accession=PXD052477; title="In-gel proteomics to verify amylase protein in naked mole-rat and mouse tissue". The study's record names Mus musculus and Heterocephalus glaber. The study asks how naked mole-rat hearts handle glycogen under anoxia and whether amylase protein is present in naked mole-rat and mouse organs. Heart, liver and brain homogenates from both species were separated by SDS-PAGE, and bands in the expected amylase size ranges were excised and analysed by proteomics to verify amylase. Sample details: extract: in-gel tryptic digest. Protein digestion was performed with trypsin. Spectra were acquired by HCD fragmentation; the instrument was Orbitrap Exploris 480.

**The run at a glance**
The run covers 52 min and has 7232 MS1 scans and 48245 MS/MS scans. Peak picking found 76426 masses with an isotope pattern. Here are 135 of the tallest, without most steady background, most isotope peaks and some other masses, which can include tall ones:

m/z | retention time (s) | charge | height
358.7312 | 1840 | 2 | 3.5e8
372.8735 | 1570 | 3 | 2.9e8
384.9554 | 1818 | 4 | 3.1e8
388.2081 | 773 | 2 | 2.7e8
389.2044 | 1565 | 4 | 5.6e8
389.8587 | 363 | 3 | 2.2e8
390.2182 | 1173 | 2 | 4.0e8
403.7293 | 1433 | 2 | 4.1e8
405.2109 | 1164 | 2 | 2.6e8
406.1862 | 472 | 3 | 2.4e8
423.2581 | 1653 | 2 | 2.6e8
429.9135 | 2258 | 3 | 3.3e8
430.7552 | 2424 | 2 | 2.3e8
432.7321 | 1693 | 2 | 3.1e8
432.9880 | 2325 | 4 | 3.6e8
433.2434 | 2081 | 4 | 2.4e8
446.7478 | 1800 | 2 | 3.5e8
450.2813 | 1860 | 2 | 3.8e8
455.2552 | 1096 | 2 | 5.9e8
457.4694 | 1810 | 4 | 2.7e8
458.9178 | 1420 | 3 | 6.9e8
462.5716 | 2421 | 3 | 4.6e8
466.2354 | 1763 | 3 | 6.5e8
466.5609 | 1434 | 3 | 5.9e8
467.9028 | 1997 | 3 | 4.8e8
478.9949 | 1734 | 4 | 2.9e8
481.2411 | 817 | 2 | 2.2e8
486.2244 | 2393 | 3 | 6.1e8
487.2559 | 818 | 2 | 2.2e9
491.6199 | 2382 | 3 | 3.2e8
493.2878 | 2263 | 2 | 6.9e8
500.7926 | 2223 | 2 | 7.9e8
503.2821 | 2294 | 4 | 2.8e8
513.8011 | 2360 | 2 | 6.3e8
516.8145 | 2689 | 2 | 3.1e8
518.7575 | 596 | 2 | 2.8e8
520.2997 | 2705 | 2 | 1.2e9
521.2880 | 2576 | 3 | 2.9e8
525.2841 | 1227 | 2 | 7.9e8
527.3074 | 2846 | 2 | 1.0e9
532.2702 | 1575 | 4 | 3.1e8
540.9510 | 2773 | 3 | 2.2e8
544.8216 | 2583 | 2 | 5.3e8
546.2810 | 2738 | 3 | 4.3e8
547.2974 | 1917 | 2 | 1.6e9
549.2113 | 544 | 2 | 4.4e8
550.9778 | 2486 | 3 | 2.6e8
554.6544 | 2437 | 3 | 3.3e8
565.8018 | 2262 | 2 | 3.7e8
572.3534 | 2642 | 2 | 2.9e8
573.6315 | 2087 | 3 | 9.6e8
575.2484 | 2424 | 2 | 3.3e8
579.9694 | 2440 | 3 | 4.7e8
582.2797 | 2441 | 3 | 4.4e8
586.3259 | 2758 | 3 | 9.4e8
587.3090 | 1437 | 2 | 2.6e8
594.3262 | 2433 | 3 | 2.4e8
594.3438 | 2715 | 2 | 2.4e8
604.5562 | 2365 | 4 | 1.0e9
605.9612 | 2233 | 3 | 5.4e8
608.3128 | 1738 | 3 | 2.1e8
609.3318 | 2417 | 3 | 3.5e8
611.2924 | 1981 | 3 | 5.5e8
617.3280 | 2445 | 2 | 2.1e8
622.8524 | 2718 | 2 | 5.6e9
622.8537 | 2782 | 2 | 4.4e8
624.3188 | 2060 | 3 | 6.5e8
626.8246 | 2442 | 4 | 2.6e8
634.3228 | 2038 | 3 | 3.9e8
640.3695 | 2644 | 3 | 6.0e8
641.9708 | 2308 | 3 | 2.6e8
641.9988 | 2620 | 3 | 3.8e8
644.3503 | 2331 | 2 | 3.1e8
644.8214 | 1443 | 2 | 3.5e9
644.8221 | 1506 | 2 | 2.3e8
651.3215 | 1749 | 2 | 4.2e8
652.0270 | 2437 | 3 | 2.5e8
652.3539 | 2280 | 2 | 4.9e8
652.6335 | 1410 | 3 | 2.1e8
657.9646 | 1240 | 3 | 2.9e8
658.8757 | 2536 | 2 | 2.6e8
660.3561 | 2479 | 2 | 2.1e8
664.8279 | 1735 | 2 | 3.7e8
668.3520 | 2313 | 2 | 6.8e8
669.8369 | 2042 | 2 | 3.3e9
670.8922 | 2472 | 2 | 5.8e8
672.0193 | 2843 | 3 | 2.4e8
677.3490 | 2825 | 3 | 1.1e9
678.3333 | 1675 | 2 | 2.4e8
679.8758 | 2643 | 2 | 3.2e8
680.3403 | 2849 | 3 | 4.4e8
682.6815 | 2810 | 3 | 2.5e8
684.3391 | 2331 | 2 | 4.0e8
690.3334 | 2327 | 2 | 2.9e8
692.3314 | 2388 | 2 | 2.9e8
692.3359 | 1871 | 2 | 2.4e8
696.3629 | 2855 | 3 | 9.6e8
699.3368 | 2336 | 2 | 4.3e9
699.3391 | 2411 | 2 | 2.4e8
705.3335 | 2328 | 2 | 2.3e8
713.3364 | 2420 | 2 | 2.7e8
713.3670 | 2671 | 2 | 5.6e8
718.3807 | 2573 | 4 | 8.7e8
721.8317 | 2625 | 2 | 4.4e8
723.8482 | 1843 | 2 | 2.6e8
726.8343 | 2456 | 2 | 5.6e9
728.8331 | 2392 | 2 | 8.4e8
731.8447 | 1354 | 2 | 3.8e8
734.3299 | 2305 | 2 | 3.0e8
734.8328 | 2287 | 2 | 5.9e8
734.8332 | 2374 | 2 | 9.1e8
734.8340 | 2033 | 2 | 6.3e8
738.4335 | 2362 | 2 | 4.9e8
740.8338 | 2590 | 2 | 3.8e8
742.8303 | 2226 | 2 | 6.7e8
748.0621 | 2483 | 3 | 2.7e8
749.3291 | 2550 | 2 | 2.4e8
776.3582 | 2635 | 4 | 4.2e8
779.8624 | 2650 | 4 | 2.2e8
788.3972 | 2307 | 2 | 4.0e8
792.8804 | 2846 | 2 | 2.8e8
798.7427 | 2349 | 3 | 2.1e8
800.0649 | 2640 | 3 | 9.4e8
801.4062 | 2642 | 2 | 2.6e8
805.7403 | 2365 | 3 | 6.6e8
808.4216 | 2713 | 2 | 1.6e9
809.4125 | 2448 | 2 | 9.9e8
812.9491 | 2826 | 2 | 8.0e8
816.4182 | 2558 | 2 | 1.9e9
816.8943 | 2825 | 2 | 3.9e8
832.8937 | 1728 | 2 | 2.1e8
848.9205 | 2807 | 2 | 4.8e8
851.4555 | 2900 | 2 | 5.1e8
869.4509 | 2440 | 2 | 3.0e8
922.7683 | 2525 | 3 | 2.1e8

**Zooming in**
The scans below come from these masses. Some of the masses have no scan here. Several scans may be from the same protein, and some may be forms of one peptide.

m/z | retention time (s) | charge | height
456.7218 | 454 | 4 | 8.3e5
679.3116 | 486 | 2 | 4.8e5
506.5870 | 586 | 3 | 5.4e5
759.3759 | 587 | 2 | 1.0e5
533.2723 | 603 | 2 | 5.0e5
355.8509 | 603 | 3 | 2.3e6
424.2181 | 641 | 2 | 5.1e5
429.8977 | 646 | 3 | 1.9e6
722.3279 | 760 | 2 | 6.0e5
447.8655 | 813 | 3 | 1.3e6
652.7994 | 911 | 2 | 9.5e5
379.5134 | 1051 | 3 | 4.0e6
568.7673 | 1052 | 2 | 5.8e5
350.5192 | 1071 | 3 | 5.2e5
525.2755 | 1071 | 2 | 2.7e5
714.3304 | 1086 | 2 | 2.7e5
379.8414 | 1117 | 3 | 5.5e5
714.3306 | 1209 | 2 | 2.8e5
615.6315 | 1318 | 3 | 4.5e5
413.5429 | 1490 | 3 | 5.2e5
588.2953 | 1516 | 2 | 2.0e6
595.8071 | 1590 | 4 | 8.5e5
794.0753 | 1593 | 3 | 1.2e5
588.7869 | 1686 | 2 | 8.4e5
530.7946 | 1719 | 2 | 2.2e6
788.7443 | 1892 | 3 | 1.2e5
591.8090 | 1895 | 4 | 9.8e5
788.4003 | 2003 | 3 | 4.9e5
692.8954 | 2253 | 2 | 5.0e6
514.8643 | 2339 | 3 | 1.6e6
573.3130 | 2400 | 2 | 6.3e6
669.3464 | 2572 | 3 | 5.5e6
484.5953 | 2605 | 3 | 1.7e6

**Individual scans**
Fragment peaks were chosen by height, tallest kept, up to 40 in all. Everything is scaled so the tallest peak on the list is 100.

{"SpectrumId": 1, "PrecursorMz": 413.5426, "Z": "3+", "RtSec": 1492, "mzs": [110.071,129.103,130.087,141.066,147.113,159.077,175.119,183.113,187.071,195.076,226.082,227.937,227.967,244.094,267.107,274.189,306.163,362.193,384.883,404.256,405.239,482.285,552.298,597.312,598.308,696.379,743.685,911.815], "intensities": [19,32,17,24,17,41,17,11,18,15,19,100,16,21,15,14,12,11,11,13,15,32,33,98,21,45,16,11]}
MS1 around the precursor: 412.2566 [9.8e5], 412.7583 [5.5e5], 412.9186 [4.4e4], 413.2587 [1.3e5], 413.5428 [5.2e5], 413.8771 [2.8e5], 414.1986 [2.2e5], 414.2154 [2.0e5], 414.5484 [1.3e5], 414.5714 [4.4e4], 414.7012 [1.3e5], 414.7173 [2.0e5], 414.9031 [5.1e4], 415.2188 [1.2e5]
Annotated peaks:
y1: 175.119
y2: 274.189
y4: 482.285
y5: 597.312
y6: 696.379
y7²⁺: 405.239
b2: 187.071
a2: 159.077
int EN-H2O: 226.082
int EN: 244.094
immonium H: 110.071
Proposed peptides:
1) GEENLVDAHVR (99%)
Source protein: T-complex protein 1 subunit theta (CCT8, A0A0N8ESQ8, Heterocephalus glaber)

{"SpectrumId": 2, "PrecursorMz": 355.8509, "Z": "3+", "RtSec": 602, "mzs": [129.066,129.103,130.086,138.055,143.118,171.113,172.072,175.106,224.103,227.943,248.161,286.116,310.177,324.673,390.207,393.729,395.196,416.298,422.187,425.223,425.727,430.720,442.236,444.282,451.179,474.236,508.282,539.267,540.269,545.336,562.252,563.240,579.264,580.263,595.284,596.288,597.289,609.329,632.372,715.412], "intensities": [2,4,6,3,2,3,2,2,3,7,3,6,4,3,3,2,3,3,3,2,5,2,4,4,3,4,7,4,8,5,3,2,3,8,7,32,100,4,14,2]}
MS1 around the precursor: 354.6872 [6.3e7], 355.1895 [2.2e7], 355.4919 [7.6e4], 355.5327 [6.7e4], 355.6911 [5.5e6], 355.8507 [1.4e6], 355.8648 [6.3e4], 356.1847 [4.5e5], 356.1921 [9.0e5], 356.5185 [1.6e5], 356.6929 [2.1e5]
Annotated peaks:
y3: 416.298
y4: 545.336
y5: 632.372
y6²⁺: 390.207
y7²⁺: 425.727
y6-CH4SO: 715.412
y7-CH4SO²⁺: 393.729
y8-NH3²⁺: 474.236
Proposed peptides:
1) TNAM[Oxidation]SEIKR (90%)
Source protein: Drebrin-like protein (DBNL, A0A0P6JDI5, Heterocephalus glaber)

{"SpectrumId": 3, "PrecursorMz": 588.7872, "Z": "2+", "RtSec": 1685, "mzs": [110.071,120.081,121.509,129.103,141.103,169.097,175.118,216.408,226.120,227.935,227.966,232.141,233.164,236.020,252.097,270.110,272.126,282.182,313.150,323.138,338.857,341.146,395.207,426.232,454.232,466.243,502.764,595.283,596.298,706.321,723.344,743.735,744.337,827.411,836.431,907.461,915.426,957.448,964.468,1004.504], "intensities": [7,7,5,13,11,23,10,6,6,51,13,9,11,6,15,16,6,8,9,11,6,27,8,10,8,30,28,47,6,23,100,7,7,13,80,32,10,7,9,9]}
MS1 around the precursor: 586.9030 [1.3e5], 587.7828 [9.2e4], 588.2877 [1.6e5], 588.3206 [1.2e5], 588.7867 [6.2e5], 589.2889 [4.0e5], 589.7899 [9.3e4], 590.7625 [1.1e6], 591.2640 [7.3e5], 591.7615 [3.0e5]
Annotated peaks:
y1: 175.118
y2: 232.141
y3: 395.207
y4: 466.243
y5: 595.283
y6: 723.344
y7: 836.431
y8: 907.461
y9: 1004.504
y9²⁺: 502.764
b3: 270.110
b4: 341.146
b5: 454.232
y6-NH3: 706.321
b3-H2O: 252.097
b4-H2O: 323.138
a4: 313.150
int PA-CO: 141.103
int PA: 169.097
int GPA: 226.120
int PAL: 282.182
Proposed peptides:
1) N[Deamidated]GPALQEAYGR (99%)
Source protein: Drebrin-like protein (DBNL, A0A0P6JDI5, Heterocephalus glaber)

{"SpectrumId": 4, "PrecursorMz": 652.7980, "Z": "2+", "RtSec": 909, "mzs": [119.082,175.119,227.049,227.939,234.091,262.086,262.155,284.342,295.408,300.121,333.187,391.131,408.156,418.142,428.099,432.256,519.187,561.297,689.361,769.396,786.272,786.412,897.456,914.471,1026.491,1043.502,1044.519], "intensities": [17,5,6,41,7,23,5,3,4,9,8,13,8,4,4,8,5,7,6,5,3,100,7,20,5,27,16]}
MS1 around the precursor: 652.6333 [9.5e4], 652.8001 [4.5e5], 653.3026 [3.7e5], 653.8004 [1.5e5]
Annotated peaks:
y1: 175.119
y2: 262.155
y3: 333.187
y4: 432.256
y5: 561.297
y6: 689.361
y7: 786.412
y8: 914.471
y9: 1043.502
b2: 262.086
b3: 391.131
b4: 519.187
y7-NH3: 769.396
y8-NH3: 897.456
y9-NH3: 1026.491
a2: 234.091
int C[Carbamidomethyl]EQ: 418.142
Proposed peptides:
1) TC[Carbamidomethyl]EQPQEVASR (99%)
Source protein: Drebrin-like protein (DBNL, A0A0P6JDI5, Heterocephalus glaber)

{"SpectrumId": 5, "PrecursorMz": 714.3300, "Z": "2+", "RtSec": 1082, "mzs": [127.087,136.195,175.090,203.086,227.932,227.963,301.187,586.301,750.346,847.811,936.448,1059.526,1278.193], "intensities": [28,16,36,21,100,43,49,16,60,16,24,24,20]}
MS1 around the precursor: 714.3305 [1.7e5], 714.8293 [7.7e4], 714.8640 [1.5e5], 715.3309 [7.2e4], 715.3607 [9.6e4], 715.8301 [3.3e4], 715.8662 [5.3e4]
Annotated peaks:
y3: 301.187
y7: 750.346
y9: 936.448
b2: 203.086
a2: 175.090
Proposed peptides:
1) AMSTTSVSSM[Oxidation]QPGK (90%)
Source protein: Drebrin-like protein (DBNL, A0A0P6JDI5, Heterocephalus glaber)

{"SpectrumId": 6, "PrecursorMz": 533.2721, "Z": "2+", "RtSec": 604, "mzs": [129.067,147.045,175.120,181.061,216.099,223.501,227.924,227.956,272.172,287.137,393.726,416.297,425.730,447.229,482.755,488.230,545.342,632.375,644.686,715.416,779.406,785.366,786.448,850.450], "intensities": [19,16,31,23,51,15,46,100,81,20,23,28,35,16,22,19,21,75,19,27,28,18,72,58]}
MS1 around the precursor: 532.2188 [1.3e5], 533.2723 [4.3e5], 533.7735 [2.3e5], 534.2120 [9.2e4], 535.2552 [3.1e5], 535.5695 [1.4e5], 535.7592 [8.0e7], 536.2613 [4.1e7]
Same neutral mass as scan 2, at another charge and at about the same time. Shared peaks include scan 2's y3, y4, y5 and y7²⁺.
Annotated peaks:
y1: 175.120
y3: 416.297
y4: 545.342
y5: 632.375
y6: 779.406
y7: 850.450
y7²⁺: 425.730
y8²⁺: 482.755
b2: 216.099
b3: 287.137
y6-CH4SO: 715.416
y7-CH4SO: 786.448
y7-CH4SO²⁺: 393.726
Proposed peptides:
1) TNAM[Oxidation]SEIKR (99%)
Source protein: Drebrin-like protein (DBNL, A0A0P6JDI5, Heterocephalus glaber)

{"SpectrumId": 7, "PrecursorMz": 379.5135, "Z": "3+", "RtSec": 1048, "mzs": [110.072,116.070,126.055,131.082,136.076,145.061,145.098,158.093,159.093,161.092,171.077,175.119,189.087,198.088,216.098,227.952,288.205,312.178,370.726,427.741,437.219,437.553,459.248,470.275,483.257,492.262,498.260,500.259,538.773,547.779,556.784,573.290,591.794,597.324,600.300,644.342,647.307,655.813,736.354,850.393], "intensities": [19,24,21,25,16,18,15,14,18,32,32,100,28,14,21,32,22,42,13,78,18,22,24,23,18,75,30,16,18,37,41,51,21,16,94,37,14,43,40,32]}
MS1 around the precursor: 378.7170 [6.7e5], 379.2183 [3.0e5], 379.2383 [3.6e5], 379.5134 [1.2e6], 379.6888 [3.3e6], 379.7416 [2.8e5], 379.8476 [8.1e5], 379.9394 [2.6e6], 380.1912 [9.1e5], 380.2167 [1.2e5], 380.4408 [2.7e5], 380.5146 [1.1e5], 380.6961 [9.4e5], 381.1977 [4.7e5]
Annotated peaks:
y1: 175.119
y2: 312.178
y3: 459.248
y4: 573.290
y5: 736.354
y6: 850.393
b3: 216.098
y1-NH3: 158.093
b3-H2O: 198.088
a2: 131.082
immonium H: 110.072
immonium Y: 136.076
Proposed peptides:
1) ASGANYNFHR (99%)
Source protein: Drebrin-like protein (DBNL, A0A0P6JDI5, Heterocephalus glaber)

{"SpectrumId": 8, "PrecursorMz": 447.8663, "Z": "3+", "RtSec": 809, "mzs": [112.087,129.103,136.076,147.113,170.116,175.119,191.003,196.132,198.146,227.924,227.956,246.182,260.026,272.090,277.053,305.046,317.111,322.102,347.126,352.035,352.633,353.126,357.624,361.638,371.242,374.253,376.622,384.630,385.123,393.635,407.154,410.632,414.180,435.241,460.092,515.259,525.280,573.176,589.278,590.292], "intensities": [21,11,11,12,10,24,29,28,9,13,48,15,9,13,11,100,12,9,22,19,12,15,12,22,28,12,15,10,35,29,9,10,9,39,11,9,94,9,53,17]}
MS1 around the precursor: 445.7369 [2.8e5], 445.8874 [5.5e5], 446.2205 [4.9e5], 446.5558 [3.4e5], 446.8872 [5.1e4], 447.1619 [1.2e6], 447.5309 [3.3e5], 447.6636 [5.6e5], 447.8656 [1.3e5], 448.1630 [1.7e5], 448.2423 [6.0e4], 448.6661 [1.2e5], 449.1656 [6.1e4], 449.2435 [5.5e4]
Annotated peaks: -
Proposed peptides: no peptide assigned

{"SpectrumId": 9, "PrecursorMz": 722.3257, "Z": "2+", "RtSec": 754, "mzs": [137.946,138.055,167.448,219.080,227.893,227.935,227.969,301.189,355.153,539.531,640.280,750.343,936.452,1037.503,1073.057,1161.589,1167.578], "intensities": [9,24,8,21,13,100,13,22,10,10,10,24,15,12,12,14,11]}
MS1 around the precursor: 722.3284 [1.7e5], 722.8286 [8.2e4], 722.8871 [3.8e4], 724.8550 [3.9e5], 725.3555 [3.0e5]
Relative to scan 5, this peptide measures about 15.99 Da heavier. Shared peaks include that scan's y3, y7 and y9. Moved by the same mass: scan 5's b2 to 219.080.
Annotated peaks:
y3: 301.189
y7: 750.343
y9: 936.452
y10: 1037.503
b2: 219.080
y12-CH4SO: 1161.589
Proposed peptides:
1) AM[Oxidation]STTSVSSM[Oxidation]QPGK (90%)
Source protein: Drebrin-like protein (DBNL, A0A0P6JDI5, Heterocephalus glaber)

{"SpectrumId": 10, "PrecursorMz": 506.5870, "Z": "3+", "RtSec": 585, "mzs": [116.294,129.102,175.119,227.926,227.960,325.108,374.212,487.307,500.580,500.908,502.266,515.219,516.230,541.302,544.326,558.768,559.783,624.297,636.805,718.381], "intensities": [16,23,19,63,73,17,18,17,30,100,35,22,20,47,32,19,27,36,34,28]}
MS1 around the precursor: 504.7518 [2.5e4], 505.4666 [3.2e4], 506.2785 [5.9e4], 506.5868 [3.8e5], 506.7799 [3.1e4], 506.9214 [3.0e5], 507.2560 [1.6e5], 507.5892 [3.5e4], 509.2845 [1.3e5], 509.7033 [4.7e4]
Annotated peaks:
y1: 175.119
y3: 374.212
y4: 487.307
y5: 544.326
y7: 718.381
y9²⁺: 502.266
y10²⁺: 559.783
y11²⁺: 624.297
b4: 515.219
b9²⁺: 516.230
b11²⁺: 636.805
precursor-H2O³⁺: 500.580
precursor-NH3³⁺: 500.908
Proposed peptides:
1) NREDRESSGLQAR (99%)
Source protein: Drebrin-like protein (DBNL, A0A0P6JDI5, Heterocephalus glaber)

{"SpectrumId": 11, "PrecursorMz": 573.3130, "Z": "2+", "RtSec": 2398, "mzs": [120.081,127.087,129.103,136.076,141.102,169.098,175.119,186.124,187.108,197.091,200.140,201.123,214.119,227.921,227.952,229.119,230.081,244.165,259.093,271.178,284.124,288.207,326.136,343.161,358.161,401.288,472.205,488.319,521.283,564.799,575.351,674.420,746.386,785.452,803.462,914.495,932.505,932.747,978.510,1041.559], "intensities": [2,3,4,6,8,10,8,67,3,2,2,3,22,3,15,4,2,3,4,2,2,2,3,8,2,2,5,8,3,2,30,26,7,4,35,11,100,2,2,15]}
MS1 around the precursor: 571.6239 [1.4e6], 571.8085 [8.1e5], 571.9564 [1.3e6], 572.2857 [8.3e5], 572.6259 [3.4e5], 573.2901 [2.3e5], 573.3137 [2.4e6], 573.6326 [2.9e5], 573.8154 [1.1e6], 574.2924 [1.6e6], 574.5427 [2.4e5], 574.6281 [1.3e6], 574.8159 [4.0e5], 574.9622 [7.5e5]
Annotated peaks:
y1: 175.119
y3: 401.288
y4: 488.319
y5: 575.351
y6: 674.420
y7: 803.462
y8: 932.505
b2: 214.119
b3: 343.161
b4: 472.205
y2-NH3: 271.178
y7-H2O: 785.452
y8-H2O: 914.495
b2-NH3: 197.091
b3-NH3: 326.136
a2: 186.124
precursor-NH3²⁺: 564.799
int VS-H2O: 169.098
int VS: 187.108
int SL: 201.123
int VE: 229.119
int EE: 259.093
int VEE: 358.161
Proposed peptides:
1) NVEEVSSLLR (99%)
Source protein: T-complex protein 1 subunit theta (CCT8, A0A0N8ESQ8, Heterocephalus glaber)

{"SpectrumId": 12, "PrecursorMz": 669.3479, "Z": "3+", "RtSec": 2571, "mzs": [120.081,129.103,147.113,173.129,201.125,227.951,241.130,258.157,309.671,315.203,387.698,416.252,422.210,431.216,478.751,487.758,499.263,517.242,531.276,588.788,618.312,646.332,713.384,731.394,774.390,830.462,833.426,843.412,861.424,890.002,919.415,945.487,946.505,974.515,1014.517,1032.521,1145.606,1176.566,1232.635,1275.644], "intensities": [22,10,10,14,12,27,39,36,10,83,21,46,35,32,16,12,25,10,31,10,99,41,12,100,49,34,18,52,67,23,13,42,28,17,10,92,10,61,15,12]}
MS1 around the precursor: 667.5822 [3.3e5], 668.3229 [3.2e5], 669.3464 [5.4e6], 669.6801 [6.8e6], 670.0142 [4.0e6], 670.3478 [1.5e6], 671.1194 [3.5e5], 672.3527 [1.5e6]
Annotated peaks:
y1: 147.113
y3: 315.203
y4: 416.252
y5: 531.276
y6: 618.312
y7: 731.394
y8: 830.462
y9: 945.487
y10: 1032.521
y11: 1145.606
y12: 1232.635
b2: 258.157
b5: 499.263
b6: 646.332
b7: 774.390
b7²⁺: 387.698
b8: 861.424
b8²⁺: 431.216
b9: 974.515
b9²⁺: 487.758
b11: 1176.566
b11²⁺: 588.788
b12: 1275.644
y1-H2O: 129.103
y2-NH3: 201.125
y7-H2O: 713.384
y10-H2O: 1014.517
b2-NH3: 241.130
b8-H2O: 843.412
b8-H2O²⁺: 422.210
b9-H2O²⁺: 478.751
a8: 833.426
a9: 946.505
int PGSFQ: 517.242
immonium F: 120.081
Proposed peptides:
1) TRPGSFQSLSDVLSDTPAK (99%)
Source protein: Spermatogenesis-defective protein 39 homolog (GW7_03497, G5B675, Heterocephalus glaber)

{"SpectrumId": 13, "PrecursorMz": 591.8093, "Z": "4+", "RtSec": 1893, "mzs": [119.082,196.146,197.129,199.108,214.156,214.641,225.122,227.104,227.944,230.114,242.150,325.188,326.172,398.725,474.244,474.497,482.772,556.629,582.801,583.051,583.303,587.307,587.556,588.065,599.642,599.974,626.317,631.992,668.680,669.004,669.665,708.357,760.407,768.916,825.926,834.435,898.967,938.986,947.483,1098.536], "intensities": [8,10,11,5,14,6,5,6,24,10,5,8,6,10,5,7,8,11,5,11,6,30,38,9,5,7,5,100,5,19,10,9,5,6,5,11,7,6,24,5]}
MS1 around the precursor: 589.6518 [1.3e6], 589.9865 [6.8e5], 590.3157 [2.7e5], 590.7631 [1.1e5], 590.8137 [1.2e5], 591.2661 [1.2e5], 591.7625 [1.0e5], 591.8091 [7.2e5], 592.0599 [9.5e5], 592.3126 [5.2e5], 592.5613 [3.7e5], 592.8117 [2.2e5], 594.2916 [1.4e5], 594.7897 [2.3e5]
Annotated peaks:
y3²⁺: 214.641
y7²⁺: 398.725
y9²⁺: 482.772
y14²⁺: 768.916
y15²⁺: 834.435
y15³⁺: 556.629
y16²⁺: 898.967
y16³⁺: 599.642
y17²⁺: 947.483
y17³⁺: 631.992
y19³⁺: 708.357
b2: 242.150
y14-NH3²⁺: 760.407
y15-NH3²⁺: 825.926
y17-NH3²⁺: 938.986
b2-NH3: 225.122
b3-H2O: 325.188
b3-NH3: 326.172
a2: 214.156
precursor-H2O⁴⁺: 587.307
precursor-NH3⁴⁺: 587.556
int PE-CO: 199.108
int PE: 227.104
int TQ: 230.114
y16³⁺ iso1: 599.974
Proposed peptides:
1) QLTQPEMSLSREPAPAAERPR (90%)
Source protein: Drebrin-like protein (DBNL, A0A0P6JDI5, Heterocephalus glaber)

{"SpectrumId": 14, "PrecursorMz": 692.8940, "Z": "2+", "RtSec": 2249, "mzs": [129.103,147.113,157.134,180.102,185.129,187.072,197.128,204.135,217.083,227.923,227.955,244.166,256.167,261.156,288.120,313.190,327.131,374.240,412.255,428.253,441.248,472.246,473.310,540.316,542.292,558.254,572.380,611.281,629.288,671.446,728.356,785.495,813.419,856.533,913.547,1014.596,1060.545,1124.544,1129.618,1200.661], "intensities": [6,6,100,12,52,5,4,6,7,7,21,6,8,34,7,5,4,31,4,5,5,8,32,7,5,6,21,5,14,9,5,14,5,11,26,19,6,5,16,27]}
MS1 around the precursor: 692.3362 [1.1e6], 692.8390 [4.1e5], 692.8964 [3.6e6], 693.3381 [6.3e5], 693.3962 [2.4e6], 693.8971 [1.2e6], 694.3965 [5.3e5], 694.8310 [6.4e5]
Annotated peaks:
y1: 147.113
y2: 204.135
y3: 261.156
y4: 374.240
y5: 473.310
y6: 572.380
y7: 671.446
y8: 785.495
y9: 856.533
y10: 913.547
y11: 1014.596
y12: 1129.618
y13: 1200.661
b2: 185.129
b3: 256.167
b5: 472.246
b9: 813.419
y1-H2O: 129.103
a2: 157.134
int AD: 187.072
int DT: 217.083
int ADT: 288.120
int NVV: 313.190
int NVVV: 412.255
Proposed peptides:
1) AIADTGANVVVIGGK (99%)
Source protein: T-complex protein 1 subunit theta (CCT8, A0A0N8ESQ8, Heterocephalus glaber)

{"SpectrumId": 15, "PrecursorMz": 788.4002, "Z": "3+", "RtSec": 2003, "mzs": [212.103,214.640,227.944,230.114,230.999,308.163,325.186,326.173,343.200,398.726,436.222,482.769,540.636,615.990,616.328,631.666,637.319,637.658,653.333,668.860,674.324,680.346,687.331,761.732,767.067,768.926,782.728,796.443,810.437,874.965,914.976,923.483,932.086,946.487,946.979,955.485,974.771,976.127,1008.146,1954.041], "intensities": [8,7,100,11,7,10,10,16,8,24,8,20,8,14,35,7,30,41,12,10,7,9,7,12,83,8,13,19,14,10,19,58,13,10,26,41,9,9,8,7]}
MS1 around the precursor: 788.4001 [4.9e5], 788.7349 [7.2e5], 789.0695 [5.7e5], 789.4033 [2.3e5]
Against scan 13, the neutral mass is about 1.03 Da lighter. The peaks in common include that scan's y3²⁺, y7²⁺, y9²⁺ and y14²⁺.
Annotated peaks:
y3²⁺: 214.640
y7: 796.443
y7²⁺: 398.726
y9²⁺: 482.769
y12²⁺: 668.860
y14²⁺: 768.926
y17²⁺: 955.485
b3: 326.173
y11-H2O²⁺: 616.328
y17-CH4SO²⁺: 923.483
y17-H2O²⁺: 946.487
y17-NH3²⁺: 946.979
b3-H2O: 308.163
b4-H2O: 436.222
precursor-CH4SO³⁺: 767.067
precursor-NH3³⁺: 782.728
int LTQ-H2O: 325.186
int LTQ: 343.200
Proposed peptides:
1) [Gln->pyro-Glu]-QLTQPEM[Oxidation]SLSREPAPAAERPR (90%)
Source protein: Drebrin-like protein (DBNL, A0A0P6JDI5, Heterocephalus glaber)

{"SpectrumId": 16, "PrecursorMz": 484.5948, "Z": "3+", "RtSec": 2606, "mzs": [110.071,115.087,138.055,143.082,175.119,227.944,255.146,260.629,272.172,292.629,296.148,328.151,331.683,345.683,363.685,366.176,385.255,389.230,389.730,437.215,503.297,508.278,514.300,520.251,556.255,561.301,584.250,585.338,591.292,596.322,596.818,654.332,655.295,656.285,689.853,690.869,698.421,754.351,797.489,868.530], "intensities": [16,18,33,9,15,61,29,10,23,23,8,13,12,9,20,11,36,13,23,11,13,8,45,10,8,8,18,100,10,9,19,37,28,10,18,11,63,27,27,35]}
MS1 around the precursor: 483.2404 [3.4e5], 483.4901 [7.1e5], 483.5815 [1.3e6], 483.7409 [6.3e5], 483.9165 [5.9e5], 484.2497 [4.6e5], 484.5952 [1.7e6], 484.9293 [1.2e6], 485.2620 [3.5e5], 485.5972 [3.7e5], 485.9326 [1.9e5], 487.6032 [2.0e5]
Annotated peaks:
y1: 175.119
y2: 272.172
y3: 385.255
y4: 514.300
y5: 585.338
y6: 698.421
y7: 797.489
y8: 868.530
y9²⁺: 503.297
y12²⁺: 690.869
b5: 584.250
b5²⁺: 292.629
b6: 655.295
b6²⁺: 328.151
b7: 754.351
y2-NH3: 255.146
b5-CH4SO: 520.251
b6-CH4SO: 591.292
a5: 556.255
int DLH: 366.176
int DLHA: 437.215
immonium H: 110.071
Proposed peptides:
1) AM[Oxidation]DLHAVLAEIPR (99%)
Source protein: Nuclear receptor-binding protein 2 (NRBP2, A0A0P6J5H0, Heterocephalus glaber)

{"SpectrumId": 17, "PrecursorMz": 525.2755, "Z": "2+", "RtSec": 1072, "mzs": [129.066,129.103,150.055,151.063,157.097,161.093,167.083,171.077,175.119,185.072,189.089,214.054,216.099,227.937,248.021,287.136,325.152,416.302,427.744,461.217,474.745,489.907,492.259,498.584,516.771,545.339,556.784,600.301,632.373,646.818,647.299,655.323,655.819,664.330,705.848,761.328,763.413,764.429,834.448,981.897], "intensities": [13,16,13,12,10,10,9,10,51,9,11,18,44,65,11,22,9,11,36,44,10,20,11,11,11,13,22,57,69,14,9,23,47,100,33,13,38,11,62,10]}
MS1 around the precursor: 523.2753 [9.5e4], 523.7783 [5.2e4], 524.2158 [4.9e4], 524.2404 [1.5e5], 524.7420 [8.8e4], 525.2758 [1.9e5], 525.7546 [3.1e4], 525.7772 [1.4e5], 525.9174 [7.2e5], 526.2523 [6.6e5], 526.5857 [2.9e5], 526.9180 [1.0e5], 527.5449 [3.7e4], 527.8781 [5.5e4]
Against scan 6, the neutral mass is about 15.99 Da lighter. The peaks in common include that scan's b2, b3, y1, y3, y4 and y5. Shifted by that mass: that scan's y6 to 763.413, y7 to 834.448.
Annotated peaks:
y1: 175.119
y3: 416.302
y4: 545.339
y5: 632.373
y6: 763.413
y7: 834.448
y8²⁺: 474.745
b2: 216.099
b3: 287.136
precursor-NH3²⁺: 516.771
Proposed peptides:
1) TNAMSEIKR (99%)
Source protein: Drebrin-like protein (DBNL, A0A0P6JDI5, Heterocephalus glaber)

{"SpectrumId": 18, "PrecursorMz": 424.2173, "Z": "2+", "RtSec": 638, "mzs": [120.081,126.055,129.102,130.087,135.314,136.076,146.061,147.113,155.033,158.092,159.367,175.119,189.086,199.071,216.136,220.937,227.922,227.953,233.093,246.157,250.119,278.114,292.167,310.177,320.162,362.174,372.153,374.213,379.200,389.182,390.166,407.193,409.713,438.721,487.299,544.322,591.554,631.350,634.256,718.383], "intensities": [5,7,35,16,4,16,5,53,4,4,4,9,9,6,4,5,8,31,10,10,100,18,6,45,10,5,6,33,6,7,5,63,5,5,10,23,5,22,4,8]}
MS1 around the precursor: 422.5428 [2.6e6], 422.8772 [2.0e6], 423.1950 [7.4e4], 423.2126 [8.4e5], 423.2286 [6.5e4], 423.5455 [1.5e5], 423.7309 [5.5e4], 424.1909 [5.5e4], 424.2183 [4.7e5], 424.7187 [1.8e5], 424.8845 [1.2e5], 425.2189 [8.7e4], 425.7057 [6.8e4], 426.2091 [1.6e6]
Against scan 10, this peptide measures about 670.32 Da lighter. The peaks in common include scan 10's y1, y3, y4, y5 and y7.
Annotated peaks:
y1: 175.119
y2: 246.157
y3: 374.213
y4: 487.299
y5: 544.322
y6: 631.350
y7: 718.383
y1-NH3: 158.092
b2-H2O: 199.071
a2: 189.086
Proposed peptides:
1) ESSGLQAR (99%)
Source protein: Drebrin-like protein (DBNL, A0A0P6JDI5, Heterocephalus glaber)

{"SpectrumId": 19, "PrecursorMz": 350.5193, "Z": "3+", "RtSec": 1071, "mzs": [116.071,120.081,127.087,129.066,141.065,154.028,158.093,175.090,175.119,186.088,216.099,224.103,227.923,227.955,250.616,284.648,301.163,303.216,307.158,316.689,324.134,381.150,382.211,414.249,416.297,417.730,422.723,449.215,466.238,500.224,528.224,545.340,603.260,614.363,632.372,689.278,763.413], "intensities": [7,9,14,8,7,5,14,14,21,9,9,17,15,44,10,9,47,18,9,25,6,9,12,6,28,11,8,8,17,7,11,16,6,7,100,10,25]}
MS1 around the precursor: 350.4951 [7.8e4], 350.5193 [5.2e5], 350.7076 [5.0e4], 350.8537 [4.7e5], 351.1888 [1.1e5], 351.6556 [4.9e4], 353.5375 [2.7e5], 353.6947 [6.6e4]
Same neutral mass as scan 17, at another charge and at about the same time. Shared peaks include scan 17's b2, y1, y3, y4, y5 and y6.
Annotated peaks:
y1: 175.119
y2: 303.216
y3: 416.297
y4: 545.340
y5: 632.372
y5²⁺: 316.689
y6: 763.413
y6²⁺: 382.211
y7²⁺: 417.730
b2: 216.099
y1-NH3: 158.093
y5-H2O: 614.363
y8-NH3²⁺: 466.238
int NA: 186.088
Proposed peptides:
1) TNAMSEIKR (99%)
Source protein: Drebrin-like protein (DBNL, A0A0P6JDI5, Heterocephalus glaber)

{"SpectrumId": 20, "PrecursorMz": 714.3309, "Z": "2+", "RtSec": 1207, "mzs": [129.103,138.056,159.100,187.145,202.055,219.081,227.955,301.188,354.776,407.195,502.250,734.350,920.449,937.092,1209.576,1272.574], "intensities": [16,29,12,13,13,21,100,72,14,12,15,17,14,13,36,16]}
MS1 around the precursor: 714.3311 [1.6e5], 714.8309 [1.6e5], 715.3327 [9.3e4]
Relative to scan 9, the neutral mass is about 15.99 Da lighter. Shared peaks include that scan's b2 and y3. Shifted by that mass: scan 9's y7 to 734.350, y9 to 920.449.
Annotated peaks:
y3: 301.188
y7: 734.350
y9: 920.449
y12: 1209.576
b2: 219.081
y1-H2O: 129.103
y10-H2O²⁺: 502.250
Proposed peptides:
1) AM[Oxidation]STTSVSSMQPGK (90%)
Source protein: Drebrin-like protein (DBNL, A0A0P6JDI5, Heterocephalus glaber)

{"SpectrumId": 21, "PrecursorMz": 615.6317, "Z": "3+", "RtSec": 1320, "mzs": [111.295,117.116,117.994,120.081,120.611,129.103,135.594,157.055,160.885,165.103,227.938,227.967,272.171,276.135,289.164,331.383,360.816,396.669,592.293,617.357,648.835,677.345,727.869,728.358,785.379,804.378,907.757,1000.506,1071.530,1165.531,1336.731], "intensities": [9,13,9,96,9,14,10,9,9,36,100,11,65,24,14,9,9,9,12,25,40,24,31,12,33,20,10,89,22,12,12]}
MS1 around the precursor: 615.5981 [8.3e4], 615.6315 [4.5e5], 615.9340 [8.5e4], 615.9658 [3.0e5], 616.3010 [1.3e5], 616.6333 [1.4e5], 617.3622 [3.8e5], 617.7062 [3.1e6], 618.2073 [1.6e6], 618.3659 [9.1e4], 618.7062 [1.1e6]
Annotated peaks:
y2: 289.164
y6: 804.378
y8: 1000.506
y9: 1071.530
y11²⁺: 648.835
y12²⁺: 677.345
y13²⁺: 727.869
y14²⁺: 785.379
b2: 276.135
immonium F: 120.081
Proposed peptides:
1) FQDTGPQAPVKEEENR (99%)
Source protein: a variant or close relative of Drebrin-like protein (DBNL, A0A0P6JDI5, Heterocephalus glaber)

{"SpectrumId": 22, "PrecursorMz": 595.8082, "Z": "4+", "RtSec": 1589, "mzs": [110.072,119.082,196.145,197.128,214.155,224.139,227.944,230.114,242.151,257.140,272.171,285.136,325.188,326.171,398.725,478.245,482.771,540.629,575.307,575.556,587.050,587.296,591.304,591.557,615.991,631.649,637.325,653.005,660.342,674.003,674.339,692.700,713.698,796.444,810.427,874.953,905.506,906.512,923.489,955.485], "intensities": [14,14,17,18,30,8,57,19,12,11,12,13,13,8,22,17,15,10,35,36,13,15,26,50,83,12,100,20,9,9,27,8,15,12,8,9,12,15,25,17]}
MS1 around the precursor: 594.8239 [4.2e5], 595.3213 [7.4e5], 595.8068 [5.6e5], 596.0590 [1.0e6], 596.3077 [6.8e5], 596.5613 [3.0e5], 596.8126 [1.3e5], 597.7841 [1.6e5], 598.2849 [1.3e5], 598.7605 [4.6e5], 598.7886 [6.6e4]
Relative to scan 13, this peptide measures about 16.00 Da heavier. Recurring here: that scan's b2, y7²⁺ and y9²⁺. Shifted by that mass, divided by the ion's charge: scan 13's y17²⁺ to 955.485, y17³⁺ to 637.325, y19³⁺ to 713.698.
Annotated peaks:
y2: 272.171
y7: 796.444
y7²⁺: 398.725
y9²⁺: 482.771
y17²⁺: 955.485
y17³⁺: 637.325
y19³⁺: 713.698
b2: 242.151
y12-NH3²⁺: 660.342
y17-CH4SO²⁺: 923.489
b2-H2O: 224.139
b3-H2O: 325.188
b3-NH3: 326.171
a2: 214.155
precursor-H2O⁴⁺: 591.304
precursor-NH3⁴⁺: 591.557
int TQ: 230.114
Proposed peptides:
1) QLTQPEM[Oxidation]SLSREPAPAAERPR (90%)
Source protein: Drebrin-like protein (DBNL, A0A0P6JDI5, Heterocephalus glaber)

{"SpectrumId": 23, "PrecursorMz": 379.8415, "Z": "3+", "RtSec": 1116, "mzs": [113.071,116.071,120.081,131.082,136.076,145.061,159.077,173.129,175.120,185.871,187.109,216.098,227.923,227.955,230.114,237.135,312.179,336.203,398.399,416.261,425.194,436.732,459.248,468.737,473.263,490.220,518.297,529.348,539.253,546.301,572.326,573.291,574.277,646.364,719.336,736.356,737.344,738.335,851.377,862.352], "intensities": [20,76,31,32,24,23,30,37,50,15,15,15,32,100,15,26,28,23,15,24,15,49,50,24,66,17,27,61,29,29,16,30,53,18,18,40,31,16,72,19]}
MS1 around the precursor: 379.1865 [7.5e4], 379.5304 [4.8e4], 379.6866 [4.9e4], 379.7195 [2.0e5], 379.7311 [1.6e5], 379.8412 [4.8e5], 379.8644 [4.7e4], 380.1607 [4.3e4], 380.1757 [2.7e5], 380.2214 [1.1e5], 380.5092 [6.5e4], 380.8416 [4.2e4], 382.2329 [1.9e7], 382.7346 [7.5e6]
Relative to scan 7, the neutral mass is about 0.98 Da heavier. Recurring here: scan 7's b3, y1, y2, y3, y4 and y5. Moved by the same mass: that scan's y6 to 851.377.
Annotated peaks:
y1: 175.120
y2: 312.179
y3: 459.248
y4: 573.291
y5: 736.356
y6: 851.377
y8²⁺: 490.220
b2: 159.077
b3: 216.098
a2: 131.082
immonium F: 120.081
immonium Y: 136.076
Proposed peptides:
1) ASGAN[Deamidated]YNFHR (65%)
2) ASGANYN[Deamidated]FHR (30%)
Source protein: Drebrin-like protein (DBNL, A0A0P6JDI5, Heterocephalus glaber)

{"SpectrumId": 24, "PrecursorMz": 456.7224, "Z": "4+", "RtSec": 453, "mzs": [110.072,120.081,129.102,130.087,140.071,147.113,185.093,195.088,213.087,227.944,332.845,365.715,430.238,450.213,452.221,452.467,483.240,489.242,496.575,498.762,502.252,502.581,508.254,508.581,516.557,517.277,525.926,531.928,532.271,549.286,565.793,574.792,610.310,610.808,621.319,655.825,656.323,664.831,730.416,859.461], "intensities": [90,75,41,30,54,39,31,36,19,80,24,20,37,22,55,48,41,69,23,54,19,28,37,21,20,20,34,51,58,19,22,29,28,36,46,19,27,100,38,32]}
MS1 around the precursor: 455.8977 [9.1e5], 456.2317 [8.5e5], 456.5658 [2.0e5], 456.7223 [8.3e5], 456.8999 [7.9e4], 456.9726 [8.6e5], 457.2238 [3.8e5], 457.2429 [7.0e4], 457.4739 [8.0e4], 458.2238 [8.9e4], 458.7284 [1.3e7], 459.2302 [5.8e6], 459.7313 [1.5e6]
Annotated peaks:
y1: 147.113
y6: 730.416
y6²⁺: 365.715
y7: 859.461
y7²⁺: 430.238
y8²⁺: 498.762
y8³⁺: 332.845
y9²⁺: 549.286
y11²⁺: 621.319
y12²⁺: 664.831
y13³⁺: 489.242
y14³⁺: 508.254
y15³⁺: 531.928
y1-H2O: 129.102
y1-NH3: 130.087
y12-H2O²⁺: 655.825
y12-NH3²⁺: 656.323
b2-H2O: 213.087
precursor-H2O⁴⁺: 452.221
precursor-NH3⁴⁺: 452.467
int GH: 195.088
immonium H: 110.072
Proposed peptides:
1) ETAGHSGSTHEGREQLK (99%)
Source protein: Spermatogenesis-defective protein 39 homolog (GW7_03497, G5B675, Heterocephalus glaber)

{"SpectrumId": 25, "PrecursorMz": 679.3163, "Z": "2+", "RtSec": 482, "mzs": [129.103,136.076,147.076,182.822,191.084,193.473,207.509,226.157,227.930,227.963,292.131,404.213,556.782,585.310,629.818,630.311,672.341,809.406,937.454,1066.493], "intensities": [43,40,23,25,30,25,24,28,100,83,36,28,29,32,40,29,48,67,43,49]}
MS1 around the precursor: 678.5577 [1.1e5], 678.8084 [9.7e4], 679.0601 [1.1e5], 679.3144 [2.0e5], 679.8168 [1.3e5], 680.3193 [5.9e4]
Annotated peaks:
y6: 585.310
y7: 672.341
y8: 809.406
y9: 937.454
y10: 1066.493
b2: 292.131
immonium Y: 136.076
Proposed peptides:
1) YQEQHSGAGPQR (90%)
Source protein: Drebrin-like protein (DBNL, A0A0P6JDI5, Heterocephalus glaber)

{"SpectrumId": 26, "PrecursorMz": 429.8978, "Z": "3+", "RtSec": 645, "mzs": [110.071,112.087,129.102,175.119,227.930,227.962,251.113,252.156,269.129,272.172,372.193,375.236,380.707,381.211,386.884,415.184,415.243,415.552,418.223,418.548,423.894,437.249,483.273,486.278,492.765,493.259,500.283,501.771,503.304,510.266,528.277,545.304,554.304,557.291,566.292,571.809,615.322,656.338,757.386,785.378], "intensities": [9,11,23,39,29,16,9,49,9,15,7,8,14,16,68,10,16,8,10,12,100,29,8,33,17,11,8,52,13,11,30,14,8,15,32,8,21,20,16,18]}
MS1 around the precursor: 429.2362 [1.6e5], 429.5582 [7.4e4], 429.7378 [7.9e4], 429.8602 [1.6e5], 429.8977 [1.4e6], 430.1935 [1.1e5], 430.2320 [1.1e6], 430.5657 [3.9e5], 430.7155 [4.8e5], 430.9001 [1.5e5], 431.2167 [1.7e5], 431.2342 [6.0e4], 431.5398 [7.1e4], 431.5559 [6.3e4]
Annotated peaks:
y1: 175.119
y4: 503.304
y4²⁺: 252.156
y6²⁺: 380.707
y7²⁺: 437.249
y8²⁺: 501.771
y9³⁺: 386.884
b4: 528.277
b5: 656.338
b6: 785.378
b9²⁺: 557.291
y3-NH3: 415.243
y4-NH3: 486.278
y5-NH3: 615.322
y6-NH3²⁺: 372.193
y8-H2O²⁺: 492.765
y8-NH3²⁺: 493.259
b4-H2O: 510.266
a4: 500.283
a6: 757.386
precursor-H2O³⁺: 423.894
immonium R-NH3: 112.087
Proposed peptides:
1) ERELQEATRR (99%)
Source protein: Drebrin-like protein (DBNL, A0A0P6JDI5, Heterocephalus glaber)

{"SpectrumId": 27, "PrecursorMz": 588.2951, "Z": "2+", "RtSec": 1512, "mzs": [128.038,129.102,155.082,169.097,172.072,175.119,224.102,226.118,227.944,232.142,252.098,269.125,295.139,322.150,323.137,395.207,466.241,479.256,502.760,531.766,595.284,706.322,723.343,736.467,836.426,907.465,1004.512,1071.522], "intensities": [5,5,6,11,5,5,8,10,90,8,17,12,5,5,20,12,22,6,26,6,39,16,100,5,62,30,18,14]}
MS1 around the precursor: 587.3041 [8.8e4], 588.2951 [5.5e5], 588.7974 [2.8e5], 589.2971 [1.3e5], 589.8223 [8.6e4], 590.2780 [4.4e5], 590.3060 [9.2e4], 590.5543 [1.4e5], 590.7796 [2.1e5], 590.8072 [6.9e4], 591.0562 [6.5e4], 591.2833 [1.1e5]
Compared with scan 3, the neutral mass is about 0.98 Da lighter. Recurring here: scan 3's y3, y4, y5, y6, y7, y8, y9 and y9²⁺. Shifted by that mass: scan 3's b3 to 269.125.
Annotated peaks:
y1: 175.119
y2: 232.142
y3: 395.207
y4: 466.241
y5: 595.284
y6: 723.343
y7: 836.426
y8: 907.465
y9: 1004.512
y9²⁺: 502.760
b2: 172.072
b3: 269.125
y6-NH3: 706.322
b3-NH3: 252.098
b4-H2O: 322.150
b4-NH3: 323.137
int GP: 155.082
int PA: 169.097
int GPA: 226.118
Proposed peptides:
1) NGPALQEAYGR (99%)
Source protein: Drebrin-like protein (DBNL, A0A0P6JDI5, Heterocephalus glaber)

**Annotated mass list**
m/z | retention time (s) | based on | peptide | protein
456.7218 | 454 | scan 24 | ETAGHSGSTHEGREQLK | Spermatogenesis-defective protein 39 homolog (G5B675)
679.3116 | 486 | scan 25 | YQEQHSGAGPQR | DBNL
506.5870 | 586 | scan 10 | NREDRESSGLQAR | DBNL
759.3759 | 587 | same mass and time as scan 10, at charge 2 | NREDRESSGLQAR | DBNL
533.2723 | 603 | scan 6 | TNAM[Oxidation]SEIKR | DBNL
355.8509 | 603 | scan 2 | TNAM[Oxidation]SEIKR | DBNL
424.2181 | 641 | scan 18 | ESSGLQAR | DBNL
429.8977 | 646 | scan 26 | ERELQEATRR | DBNL
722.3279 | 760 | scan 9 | AM[Oxidation]STTSVSSM[Oxidation]QPGK | DBNL
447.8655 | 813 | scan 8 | unknown | -
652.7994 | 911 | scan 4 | TC[Carbamidomethyl]EQPQEVASR | DBNL
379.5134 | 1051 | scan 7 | ASGANYNFHR | DBNL
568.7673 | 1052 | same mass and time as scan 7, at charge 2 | ASGANYNFHR | DBNL
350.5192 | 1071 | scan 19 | TNAMSEIKR | DBNL
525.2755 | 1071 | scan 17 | TNAMSEIKR | DBNL
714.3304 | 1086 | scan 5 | AMSTTSVSSM[Oxidation]QPGK | DBNL
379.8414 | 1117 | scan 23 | ASGAN[Deamidated]YNFHR (site uncertain) | DBNL
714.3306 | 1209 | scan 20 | AM[Oxidation]STTSVSSMQPGK | DBNL
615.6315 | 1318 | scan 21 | FQDTGPQAPVKEEENR | a variant or close relative of DBNL
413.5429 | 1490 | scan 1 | GEENLVDAHVR | CCT8
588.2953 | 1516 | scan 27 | NGPALQEAYGR | DBNL
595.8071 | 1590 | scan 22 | QLTQPEM[Oxidation]SLSREPAPAAERPR | DBNL
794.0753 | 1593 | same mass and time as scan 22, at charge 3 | QLTQPEM[Oxidation]SLSREPAPAAERPR | DBNL
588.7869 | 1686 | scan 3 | N[Deamidated]GPALQEAYGR | DBNL
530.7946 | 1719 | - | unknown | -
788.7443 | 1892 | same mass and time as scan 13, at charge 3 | QLTQPEMSLSREPAPAAERPR | DBNL
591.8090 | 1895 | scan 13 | QLTQPEMSLSREPAPAAERPR | DBNL
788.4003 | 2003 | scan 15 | [Gln->pyro-Glu]-QLTQPEM[Oxidation]SLSREPAPAAERPR | DBNL
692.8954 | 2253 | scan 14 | AIADTGANVVVIGGK | CCT8
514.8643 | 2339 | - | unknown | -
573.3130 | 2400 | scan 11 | NVEEVSSLLR | CCT8
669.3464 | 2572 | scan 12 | TRPGSFQSLSDVLSDTPAK | Spermatogenesis-defective protein 39 homolog (G5B675)
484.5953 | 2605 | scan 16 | AM[Oxidation]DLHAVLAEIPR | NRBP2

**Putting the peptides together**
- Scans 1, 11 and 14: 3 peptides of T-complex protein 1 subunit theta (CCT8, A0A0N8ESQ8, Heterocephalus glaber). These scans cover residues 156-165 and 271-296 of its 548 residues.
- Scans 2, 3, 4, 5, 6, 7, 9, 10, 13, 15, 17, 18, 19, 20, 21, 22, 23, 25, 26 and 27: 11 peptides of Drebrin-like protein (DBNL, A0A0P6JDI5, Heterocephalus glaber) or of its close relatives.
- Scans 12 and 24: 2 peptides of Spermatogenesis-defective protein 39 homolog (GW7_03497, G5B675, Heterocephalus glaber). These scans cover residues 73-89 and 117-135 of its 564 residues.